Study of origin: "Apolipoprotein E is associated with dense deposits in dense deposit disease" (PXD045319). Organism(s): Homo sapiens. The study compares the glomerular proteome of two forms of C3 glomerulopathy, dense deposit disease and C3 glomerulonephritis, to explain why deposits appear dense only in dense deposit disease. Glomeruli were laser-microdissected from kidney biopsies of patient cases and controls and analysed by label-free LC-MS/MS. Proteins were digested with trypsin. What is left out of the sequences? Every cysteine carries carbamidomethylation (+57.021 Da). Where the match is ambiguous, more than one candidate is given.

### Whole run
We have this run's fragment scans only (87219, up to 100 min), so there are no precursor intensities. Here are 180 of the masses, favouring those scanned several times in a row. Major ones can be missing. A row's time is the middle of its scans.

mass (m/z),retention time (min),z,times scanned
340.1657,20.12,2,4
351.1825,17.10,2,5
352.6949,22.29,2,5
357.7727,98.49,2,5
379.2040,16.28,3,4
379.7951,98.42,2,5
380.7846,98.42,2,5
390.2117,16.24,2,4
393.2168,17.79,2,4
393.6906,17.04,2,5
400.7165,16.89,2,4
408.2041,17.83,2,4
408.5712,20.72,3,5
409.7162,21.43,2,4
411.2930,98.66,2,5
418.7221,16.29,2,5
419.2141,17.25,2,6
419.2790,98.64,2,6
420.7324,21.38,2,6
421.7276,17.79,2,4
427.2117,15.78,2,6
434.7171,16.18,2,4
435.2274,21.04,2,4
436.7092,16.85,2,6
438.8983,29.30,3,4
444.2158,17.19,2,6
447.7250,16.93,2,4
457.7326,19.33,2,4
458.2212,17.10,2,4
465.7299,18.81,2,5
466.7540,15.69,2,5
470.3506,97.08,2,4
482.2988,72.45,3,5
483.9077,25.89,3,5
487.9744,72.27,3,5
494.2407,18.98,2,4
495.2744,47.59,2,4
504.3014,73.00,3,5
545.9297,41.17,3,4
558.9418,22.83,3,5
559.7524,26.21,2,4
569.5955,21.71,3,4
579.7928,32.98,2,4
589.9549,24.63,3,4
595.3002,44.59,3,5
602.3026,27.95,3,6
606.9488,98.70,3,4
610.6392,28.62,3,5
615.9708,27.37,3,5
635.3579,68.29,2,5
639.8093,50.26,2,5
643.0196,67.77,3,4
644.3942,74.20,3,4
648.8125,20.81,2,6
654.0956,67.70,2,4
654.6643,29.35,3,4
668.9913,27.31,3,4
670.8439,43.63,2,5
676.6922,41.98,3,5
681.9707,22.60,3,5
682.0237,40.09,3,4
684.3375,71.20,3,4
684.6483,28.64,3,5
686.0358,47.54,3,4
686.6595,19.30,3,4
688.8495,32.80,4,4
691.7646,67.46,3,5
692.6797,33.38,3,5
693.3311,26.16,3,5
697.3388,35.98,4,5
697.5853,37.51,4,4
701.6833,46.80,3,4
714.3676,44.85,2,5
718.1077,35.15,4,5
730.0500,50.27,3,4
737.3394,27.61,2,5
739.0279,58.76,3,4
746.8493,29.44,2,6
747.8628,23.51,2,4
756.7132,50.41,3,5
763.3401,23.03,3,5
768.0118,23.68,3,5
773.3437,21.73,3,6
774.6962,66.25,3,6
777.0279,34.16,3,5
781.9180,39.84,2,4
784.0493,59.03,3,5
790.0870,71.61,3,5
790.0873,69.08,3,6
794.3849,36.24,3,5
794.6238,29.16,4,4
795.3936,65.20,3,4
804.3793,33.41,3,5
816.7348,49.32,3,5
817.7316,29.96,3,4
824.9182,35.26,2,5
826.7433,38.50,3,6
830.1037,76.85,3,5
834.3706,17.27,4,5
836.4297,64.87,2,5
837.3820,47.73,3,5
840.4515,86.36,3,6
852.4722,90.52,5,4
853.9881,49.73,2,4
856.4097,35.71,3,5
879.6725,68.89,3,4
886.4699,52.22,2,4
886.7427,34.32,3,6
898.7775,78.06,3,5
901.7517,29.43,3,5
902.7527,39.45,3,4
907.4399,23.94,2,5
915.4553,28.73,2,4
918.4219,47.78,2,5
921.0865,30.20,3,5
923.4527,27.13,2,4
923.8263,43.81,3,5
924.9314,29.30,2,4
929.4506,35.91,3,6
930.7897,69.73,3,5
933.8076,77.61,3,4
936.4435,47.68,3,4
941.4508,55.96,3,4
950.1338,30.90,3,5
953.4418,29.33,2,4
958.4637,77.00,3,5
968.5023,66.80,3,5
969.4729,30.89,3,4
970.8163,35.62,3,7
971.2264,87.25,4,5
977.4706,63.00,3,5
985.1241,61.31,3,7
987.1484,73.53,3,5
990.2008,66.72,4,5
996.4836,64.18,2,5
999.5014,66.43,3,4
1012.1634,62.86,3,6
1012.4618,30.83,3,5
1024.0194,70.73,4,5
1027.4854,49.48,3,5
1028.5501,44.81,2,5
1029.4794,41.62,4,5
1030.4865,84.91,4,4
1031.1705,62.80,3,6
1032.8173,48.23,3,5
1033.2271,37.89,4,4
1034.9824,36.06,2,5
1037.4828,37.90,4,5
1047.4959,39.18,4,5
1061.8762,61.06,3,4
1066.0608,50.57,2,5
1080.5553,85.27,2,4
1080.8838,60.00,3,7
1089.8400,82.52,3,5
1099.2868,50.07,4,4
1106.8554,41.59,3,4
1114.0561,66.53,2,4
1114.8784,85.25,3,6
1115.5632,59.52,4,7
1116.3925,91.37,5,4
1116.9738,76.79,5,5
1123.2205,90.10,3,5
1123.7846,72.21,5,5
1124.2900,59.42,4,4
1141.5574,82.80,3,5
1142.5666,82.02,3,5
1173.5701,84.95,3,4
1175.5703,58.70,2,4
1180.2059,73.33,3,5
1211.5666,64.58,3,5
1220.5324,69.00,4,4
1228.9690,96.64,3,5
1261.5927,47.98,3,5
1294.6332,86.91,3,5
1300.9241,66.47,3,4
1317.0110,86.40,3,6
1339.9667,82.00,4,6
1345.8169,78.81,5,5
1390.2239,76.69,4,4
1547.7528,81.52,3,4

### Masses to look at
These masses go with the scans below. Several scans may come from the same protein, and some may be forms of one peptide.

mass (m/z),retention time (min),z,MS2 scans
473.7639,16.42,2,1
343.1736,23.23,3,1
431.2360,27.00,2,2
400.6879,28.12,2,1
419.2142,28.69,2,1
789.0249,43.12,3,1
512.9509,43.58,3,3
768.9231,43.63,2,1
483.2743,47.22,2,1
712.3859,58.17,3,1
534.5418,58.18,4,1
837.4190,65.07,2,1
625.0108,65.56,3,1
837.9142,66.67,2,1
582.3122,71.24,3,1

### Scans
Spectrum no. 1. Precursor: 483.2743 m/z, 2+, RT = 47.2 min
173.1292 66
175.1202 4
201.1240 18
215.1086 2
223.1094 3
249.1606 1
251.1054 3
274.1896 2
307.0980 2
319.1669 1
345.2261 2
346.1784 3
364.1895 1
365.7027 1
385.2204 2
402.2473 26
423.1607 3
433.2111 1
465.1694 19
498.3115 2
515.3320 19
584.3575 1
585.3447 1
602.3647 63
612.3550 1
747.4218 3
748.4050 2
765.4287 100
Explained peaks: none made
Peptide call: unassigned

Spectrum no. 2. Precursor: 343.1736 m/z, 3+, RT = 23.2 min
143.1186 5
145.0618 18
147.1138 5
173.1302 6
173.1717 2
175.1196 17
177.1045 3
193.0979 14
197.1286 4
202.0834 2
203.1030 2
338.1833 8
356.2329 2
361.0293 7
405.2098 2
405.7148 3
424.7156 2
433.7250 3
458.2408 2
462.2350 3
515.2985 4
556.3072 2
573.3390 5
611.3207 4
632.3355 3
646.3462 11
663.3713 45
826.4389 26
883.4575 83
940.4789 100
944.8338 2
Explained peaks: y1 +R 175.1196, y6 663.3713, y7 +Y 826.4389, y8 +G 883.4575, y9 +G 940.4789, b2 +SG 145.0618, b3 +G 202.0834, y6-NH3 646.3462, y7-NH3²⁺ 405.2098, y9-NH3²⁺ 462.2350
Peptide call: SGGYGFGR(me)GR
How sure: 0.80
Other candidates: none of these 0.20
From: Keratin, type II cytoskeletal 71 (KRT71, Q3SY84) (or a close relative), a common contaminant, if the peptide is right

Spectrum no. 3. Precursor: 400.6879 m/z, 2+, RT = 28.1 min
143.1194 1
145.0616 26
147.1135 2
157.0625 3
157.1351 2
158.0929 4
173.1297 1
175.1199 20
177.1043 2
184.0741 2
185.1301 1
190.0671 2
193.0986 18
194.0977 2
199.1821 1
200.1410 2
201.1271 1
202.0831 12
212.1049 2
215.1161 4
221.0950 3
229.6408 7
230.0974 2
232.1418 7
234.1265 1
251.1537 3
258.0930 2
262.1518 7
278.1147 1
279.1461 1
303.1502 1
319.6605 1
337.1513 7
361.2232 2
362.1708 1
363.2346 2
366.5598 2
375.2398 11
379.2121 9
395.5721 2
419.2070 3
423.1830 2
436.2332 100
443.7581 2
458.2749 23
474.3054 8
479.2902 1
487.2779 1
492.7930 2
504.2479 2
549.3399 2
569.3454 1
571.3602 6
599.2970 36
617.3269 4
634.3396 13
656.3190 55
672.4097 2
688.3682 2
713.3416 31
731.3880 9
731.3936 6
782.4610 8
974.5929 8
Explained peaks: y1 +R 175.1199, y2 +G 232.1418, y3 +F 379.2121, y4 +G 436.2332, y5 +Y 599.2970, y6 +G 656.3190, y7 +G 713.3416, b2 +SG 145.0616, b3 +G 202.0831, y1-NH3 158.0929, y2-NH3 215.1161, y4-NH3 419.2070, b3-H2O 184.0741, int. GY-CO 193.0986, int. GY 221.0950, int. GGY 278.1147
Peptide call: SGGYGFGR
How sure: 0.99
Other candidates: nothing close
From: Keratin, type II cytoskeletal 71 (KRT71, Q3SY84) (or a close relative), a common contaminant

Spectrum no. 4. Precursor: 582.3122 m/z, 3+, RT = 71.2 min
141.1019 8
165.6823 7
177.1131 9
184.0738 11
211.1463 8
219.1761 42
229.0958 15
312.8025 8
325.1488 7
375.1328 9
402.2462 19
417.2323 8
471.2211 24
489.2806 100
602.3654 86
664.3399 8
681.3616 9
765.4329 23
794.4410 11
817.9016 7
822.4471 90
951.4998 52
Explained peaks: y3 +NLR 402.2462, y4 +S 489.2806, y5 +I 602.3654, y6 +Y 765.4329, y7 +G 822.4471, y8 +E 951.4998, b2 +NN 229.0958, b4 +LE 471.2211, b6 +PI 681.3616, b7 +L 794.4410, b3-NH3 325.1488, b6-NH3 664.3399, int. PI 211.1463
Peptide call: NNLEPILEGYISNLR
How sure: 0.99
Other candidates: nothing close
From: Keratin, type II cytoskeletal 71 (KRT71, Q3SY84) (or a close relative), a common contaminant

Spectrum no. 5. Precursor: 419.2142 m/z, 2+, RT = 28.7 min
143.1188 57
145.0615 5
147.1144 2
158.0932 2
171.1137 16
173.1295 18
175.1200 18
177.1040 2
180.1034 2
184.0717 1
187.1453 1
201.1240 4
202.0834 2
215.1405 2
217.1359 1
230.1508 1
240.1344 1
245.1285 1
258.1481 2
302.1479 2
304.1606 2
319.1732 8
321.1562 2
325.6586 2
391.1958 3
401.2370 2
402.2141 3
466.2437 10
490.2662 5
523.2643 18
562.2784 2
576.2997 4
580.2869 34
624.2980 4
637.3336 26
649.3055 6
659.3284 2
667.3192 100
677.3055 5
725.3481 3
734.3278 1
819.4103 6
Explained peaks: y1 +R 175.1200, y3 +GS 319.1732, y4 +F 466.2437, y5 +G 523.2643, y6 +G 580.2869, y7 +S 667.3192, b2 +GL 171.1137, b3 +S 258.1481, y1-NH3 158.0932, y2-NH3 245.1285, y3-NH3 302.1479, y6-H2O 562.2784, y7-H2O 649.3055, b3-H2O 240.1344, a2 143.1188, a3 230.1508, int. SG 145.0615, int. LS-CO 173.1295, int. SGG-H2O 184.0717, int. LS 201.1240, int. SGG 202.0834
Peptide call: GLSGGFGSR
How sure: 0.99
Other candidates: nothing close
From: Keratin, type II cytoskeletal 71 (KRT71, Q3SY84) (or a close relative), a common contaminant

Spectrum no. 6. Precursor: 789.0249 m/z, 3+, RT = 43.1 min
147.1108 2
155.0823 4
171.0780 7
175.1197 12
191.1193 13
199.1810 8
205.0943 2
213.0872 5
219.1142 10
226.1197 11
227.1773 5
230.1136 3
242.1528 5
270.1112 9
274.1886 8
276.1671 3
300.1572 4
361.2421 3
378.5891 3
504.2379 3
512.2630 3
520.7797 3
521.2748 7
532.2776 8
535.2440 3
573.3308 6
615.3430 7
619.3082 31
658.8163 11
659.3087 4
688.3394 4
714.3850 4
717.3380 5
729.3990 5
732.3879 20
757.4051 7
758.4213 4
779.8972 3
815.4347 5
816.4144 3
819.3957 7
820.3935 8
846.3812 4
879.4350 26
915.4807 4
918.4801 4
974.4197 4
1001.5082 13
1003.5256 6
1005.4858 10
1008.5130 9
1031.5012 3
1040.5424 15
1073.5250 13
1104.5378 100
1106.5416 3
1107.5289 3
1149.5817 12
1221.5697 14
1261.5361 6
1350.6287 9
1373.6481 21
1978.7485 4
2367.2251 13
Explained peaks: y1 +R 175.1197, y2 +V 274.1886, y4 +EE 532.2776, y5 +S 619.3082, y6 +L 732.3879, y7 +M(ox) 879.4350, y8²⁺ +Q 504.2379, y9 +P 1104.5378, y11²⁺ +PD 658.8163, y12 +G 1373.6481, b2 +AF 219.1142, b14 1261.5361, y6-H2O 714.3850, y7-CH4SO 815.4347, y9-CH4SO 1040.5424, b9-H2O 846.3812, b11-H2O 974.4197, a2 191.1193, int. GP 155.0823, int. PD 213.0872, int. PQ 226.1197, int. AGT 230.1136, int. GPD 270.1112
Peptide call: AFAGTGTEEGAGPDPQM(ox)LSEEVR
How sure: 0.99
Other candidates: nothing close
From: Apolipoprotein A-V (APOA5, Q6Q788)

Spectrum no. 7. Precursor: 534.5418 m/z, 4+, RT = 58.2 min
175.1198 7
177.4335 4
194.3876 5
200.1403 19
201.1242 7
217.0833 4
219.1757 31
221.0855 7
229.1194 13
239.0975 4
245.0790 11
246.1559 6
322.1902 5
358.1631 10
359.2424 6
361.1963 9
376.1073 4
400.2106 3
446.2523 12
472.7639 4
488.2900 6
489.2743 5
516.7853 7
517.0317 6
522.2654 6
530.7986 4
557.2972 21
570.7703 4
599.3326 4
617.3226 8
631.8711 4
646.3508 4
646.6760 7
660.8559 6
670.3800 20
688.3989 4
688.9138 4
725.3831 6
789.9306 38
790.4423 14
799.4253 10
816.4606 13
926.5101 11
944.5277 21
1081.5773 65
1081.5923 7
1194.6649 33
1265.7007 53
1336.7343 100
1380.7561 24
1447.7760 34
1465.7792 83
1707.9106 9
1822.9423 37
Explained peaks: none made
Peptide call: unknown

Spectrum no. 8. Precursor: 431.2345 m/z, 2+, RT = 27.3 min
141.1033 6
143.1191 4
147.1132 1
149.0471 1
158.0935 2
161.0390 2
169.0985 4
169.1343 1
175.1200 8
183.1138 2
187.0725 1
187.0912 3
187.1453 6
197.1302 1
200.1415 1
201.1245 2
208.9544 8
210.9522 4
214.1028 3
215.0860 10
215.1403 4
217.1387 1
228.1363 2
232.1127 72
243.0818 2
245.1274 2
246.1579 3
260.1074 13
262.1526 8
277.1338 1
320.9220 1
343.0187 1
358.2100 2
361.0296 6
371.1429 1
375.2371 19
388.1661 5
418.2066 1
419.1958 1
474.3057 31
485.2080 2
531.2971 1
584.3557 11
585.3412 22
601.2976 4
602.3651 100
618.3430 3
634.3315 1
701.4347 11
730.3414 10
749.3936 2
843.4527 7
Explained peaks: y1 +R 175.1200, y2 +S 262.1526, y3 +L 375.2371, y4 +V 474.3057, y5 +Q 602.3651, y6 +V 701.4347, b2 +CV 260.1074, b3 +Q 388.1661, y1-NH3 158.0935, y2-NH3 245.1274, y3-NH3 358.2100, y5-H2O 584.3557, y5-NH3 585.3412, b3-NH3 371.1429, a2 232.1127, int. LS-H2O 183.1138, int. VQ-CO 200.1415, int. LS 201.1245, int. VQ 228.1363
Peptide call: CVQVLSR
How sure: 0.99
Other candidates: nothing close
From: Apolipoprotein A-V (APOA5, Q6Q788)

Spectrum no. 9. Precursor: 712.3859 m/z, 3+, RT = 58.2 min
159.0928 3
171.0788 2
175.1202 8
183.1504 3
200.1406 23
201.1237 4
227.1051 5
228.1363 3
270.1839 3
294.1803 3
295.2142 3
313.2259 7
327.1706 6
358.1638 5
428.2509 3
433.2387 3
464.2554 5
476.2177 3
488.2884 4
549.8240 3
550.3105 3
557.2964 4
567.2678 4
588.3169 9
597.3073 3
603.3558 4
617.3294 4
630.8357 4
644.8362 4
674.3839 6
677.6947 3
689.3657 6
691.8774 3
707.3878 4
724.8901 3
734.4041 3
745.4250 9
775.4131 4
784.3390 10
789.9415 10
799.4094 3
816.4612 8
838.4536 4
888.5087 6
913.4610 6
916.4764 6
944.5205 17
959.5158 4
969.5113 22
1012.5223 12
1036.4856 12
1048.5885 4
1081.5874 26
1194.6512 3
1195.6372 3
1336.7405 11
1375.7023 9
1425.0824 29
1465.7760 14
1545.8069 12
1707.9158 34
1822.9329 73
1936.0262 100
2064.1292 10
Explained peaks: none made
Peptide call: none found

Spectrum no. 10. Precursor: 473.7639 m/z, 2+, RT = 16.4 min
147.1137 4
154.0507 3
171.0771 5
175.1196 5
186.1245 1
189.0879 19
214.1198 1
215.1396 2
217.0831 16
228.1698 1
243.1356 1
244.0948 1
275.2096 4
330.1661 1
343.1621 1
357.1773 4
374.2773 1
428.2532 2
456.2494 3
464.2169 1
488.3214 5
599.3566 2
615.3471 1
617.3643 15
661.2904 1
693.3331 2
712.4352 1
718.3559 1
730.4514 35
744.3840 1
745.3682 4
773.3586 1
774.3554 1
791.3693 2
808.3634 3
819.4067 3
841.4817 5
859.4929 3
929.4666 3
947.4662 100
Explained peaks: y1 +K 147.1137, y2 +K 275.2096, y3 +V 374.2773, y4 +N 488.3214, y5 +E 617.3643, y6 +I 730.4514, y7 +E 859.4929, b2 +SE 217.0831, b3 +I 330.1661, y5-H2O 599.3566, y6-H2O 712.4352, y7-H2O 841.4817, a2 189.0879, int. NV-CO 186.1245, int. NV 214.1198, int. EI-CO 215.1396, int. VK 228.1698, int. EI 243.1356, int. EN 244.0948, int. ENV 343.1621, int. IEN 357.1773, int. IENV 456.2494
Peptide call: SEIENVKK
How sure: 0.99
Other candidates: nothing close
From: Keratin, type II cytoskeletal 71 (KRT71, Q3SY84) (or a close relative), a common contaminant

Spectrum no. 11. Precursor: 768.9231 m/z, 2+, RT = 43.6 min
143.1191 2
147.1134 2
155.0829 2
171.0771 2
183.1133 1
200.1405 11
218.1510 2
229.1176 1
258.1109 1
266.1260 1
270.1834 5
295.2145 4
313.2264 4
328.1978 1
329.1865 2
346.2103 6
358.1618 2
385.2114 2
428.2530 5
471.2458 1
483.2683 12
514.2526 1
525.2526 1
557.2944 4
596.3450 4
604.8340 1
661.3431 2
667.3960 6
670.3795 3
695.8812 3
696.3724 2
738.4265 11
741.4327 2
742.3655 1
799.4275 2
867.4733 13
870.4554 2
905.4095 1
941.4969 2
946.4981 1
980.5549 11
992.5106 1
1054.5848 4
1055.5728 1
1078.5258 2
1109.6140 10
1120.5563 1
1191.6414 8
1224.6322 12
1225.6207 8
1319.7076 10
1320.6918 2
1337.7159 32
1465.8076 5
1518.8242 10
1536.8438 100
Explained peaks: none made
Peptide call: not identified

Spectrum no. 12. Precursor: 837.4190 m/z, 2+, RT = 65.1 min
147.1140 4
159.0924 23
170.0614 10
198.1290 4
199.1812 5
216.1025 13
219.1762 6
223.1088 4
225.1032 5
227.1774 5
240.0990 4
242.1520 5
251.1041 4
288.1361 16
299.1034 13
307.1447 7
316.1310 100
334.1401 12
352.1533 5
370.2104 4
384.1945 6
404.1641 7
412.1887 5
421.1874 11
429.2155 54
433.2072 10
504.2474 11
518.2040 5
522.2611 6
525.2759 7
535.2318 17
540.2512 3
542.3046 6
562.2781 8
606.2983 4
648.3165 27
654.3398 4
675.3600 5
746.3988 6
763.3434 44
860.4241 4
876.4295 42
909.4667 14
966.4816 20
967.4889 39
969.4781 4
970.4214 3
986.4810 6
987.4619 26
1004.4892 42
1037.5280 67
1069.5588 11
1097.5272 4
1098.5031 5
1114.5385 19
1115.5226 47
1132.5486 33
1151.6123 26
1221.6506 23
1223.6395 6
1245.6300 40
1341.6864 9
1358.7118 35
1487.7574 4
Explained peaks: y1 +K 147.1140, y2 +C 307.1447, y3 +N 421.1874, y4 +N 535.2318, y5 +L 648.3165, y6 +D 763.3434, y7 +L 876.4295, y8 +Q 1004.4892, y9 +Q 1132.5486, y10 +L 1245.6300, y11 +L 1358.7118, y12 +E 1487.7574, b2 +WE 316.1310, b3 +L 429.2155, b4 +L 542.3046, y3-NH3 404.1641, y4-NH3 518.2040, y8-H2O 986.4810, y8-NH3 987.4619, y9-H2O 1114.5385, y9-NH3 1115.5226, y11-NH3 1341.6864, a2 288.1361, int. LL-CO 199.1812, int. LL 227.1774, int. LQ 242.1520, int. LQQ 370.2104, immonium W 159.0924
Peptide call: WELLQQLDLNNCK
How sure: 0.99
Other candidates: nothing close
From: Keratin, type II cytoskeletal 71 (KRT71, Q3SY84) (or a close relative), a common contaminant
Apparently also in the isolation window: SYTVAIAGYALAQMGR/2 at m/z 836.43, with b2 251.1041, b3 352.1533, b5 522.2611, y5 562.2781, y6 675.3600, y7 746.3988, y8 909.4667, y9 966.4816, y10 1037.5280, y12 1221.6506

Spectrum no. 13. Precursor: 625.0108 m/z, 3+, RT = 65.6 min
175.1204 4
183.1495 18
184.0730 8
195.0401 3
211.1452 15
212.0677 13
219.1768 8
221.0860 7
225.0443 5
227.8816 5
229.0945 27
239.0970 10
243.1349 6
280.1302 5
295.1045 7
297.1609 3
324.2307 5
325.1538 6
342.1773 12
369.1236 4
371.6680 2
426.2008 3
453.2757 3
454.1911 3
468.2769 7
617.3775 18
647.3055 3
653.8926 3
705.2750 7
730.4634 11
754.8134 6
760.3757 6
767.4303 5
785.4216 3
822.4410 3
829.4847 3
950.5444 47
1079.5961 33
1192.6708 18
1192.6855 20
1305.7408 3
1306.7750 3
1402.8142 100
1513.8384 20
Compared with scan 4, the neutral mass is about 128.10 Da heavier. The peaks in common include that scan's b2. Shifted by that mass: that scan's y4 to 617.3775 (y5 here), y5 to 730.4634 (y6 here), y7 to 950.5444 (y8 here), y8 to 1079.5961 (y9 here).
Explained peaks: y5 617.3775, y6 +I 730.4634, y8 +GY 950.5444, y9 +E 1079.5961, y10 +L 1192.6708, y11 +I 1305.7408, y12 +P 1402.8142, b2 +NN 229.0945, b3 +L 342.1773, y13-H2O 1513.8384, b2-NH3 212.0677, b3-NH3 325.1538, b4-NH3 454.1911, int. PI-CO 183.1495, int. PI 211.1452, int. LE 243.1349, int. PIL 324.2307, int. LEPI 453.2757
Peptide call: NNLEPILEGYISNLRK
How sure: 0.99
Other candidates: nothing close
From: Keratin, type II cytoskeletal 71 (KRT71, Q3SY84) (or a close relative), a common contaminant

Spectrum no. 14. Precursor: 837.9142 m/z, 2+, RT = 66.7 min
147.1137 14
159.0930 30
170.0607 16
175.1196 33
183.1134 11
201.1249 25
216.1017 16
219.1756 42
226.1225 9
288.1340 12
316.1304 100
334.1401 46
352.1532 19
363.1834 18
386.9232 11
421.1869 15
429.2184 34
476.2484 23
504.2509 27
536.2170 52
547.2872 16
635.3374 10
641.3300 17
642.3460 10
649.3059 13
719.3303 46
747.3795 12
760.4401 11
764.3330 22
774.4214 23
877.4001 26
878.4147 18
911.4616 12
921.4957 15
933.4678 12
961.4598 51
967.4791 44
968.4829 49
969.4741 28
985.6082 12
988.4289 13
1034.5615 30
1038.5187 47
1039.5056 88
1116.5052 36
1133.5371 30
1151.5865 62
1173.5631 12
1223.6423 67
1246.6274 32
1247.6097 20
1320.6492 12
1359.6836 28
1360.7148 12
Compared with scan 12, this peptide measures about 0.99 Da heavier. Recurring here: that scan's b2, b3, y1 and y3. Moved by the same mass: that scan's y4 to 536.2170, y5 to 649.3059, y6 to 764.3330, y7 to 877.4001, y9 to 1133.5371.
Explained peaks: y1 +K 147.1137, y3 +NC 421.1869, y4 +N(deam) 536.2170, y5 +L 649.3059, y6 +D 764.3330, y7 +L 877.4001, y9 +QQ 1133.5371, y10 +L 1246.6274, y11 +L 1359.6836, b2 +WE 316.1304, b3 +L 429.2184, y8-NH3 988.4289, y9-NH3 1116.5052, a2 288.1340, immonium W 159.0930
Peptide call: WELLQQLDLN(deam)NCK
How sure: 0.98
Other candidates: nothing close
From: Keratin, type II cytoskeletal 71 (KRT71, Q3SY84) (or a close relative), a common contaminant

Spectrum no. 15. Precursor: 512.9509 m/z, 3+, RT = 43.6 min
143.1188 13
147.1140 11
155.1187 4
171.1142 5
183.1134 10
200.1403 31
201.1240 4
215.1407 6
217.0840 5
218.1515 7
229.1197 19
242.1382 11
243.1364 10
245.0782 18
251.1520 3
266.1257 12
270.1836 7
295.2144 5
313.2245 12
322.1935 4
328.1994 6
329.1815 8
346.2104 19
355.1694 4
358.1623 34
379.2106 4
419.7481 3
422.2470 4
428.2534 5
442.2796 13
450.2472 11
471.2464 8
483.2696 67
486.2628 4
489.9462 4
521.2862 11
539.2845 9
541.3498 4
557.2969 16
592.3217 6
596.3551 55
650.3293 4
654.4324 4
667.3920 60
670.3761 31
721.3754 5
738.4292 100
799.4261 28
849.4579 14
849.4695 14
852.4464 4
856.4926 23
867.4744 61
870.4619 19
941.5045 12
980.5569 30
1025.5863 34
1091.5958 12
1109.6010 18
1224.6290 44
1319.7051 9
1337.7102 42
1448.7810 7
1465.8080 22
Explained peaks: none made
Peptide call: unknown

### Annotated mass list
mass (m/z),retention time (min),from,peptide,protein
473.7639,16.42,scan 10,SEIENVKK,"KRT71 (or a close relative), a contaminant"
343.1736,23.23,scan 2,SGGYGFGR(me)GR (uncertain),"KRT71 (or a close relative), a contaminant, if the peptide is right"
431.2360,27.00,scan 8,CVQVLSR,APOA5
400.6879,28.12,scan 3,SGGYGFGR,"KRT71 (or a close relative), a contaminant"
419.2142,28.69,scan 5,GLSGGFGSR,"KRT71 (or a close relative), a contaminant"
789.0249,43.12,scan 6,AFAGTGTEEGAGPDPQM(ox)LSEEVR,APOA5
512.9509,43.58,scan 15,unlabelled,-
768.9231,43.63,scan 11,unlabelled,-
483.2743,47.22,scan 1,unlabelled,-
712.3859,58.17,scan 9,unlabelled,-
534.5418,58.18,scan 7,unlabelled,-
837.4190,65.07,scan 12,WELLQQLDLNNCK,"KRT71 (or a close relative), a contaminant"
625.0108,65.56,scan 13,NNLEPILEGYISNLRK,"KRT71 (or a close relative), a contaminant"
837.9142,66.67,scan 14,WELLQQLDLN(deam)NCK,"KRT71 (or a close relative), a contaminant"
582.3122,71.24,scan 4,NNLEPILEGYISNLR,"KRT71 (or a close relative), a contaminant"

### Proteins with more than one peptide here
- Scans 3, 4, 5, 10, 12, 13 and 14: 6 peptides of Keratin, type II cytoskeletal 71 (KRT71, Q3SY84), a common contaminant. These scans cover residues 38-46, 66-73, 162-190 and 360-367 of its 523 residues. 3 of the peptides could also come from a close relative. Scan 2 may belong here too.
- Scans 6 and 8: 2 peptides of Apolipoprotein A-V (APOA5, Q6Q788). These scans cover residues 227-233 and 260-282 of its 366 residues.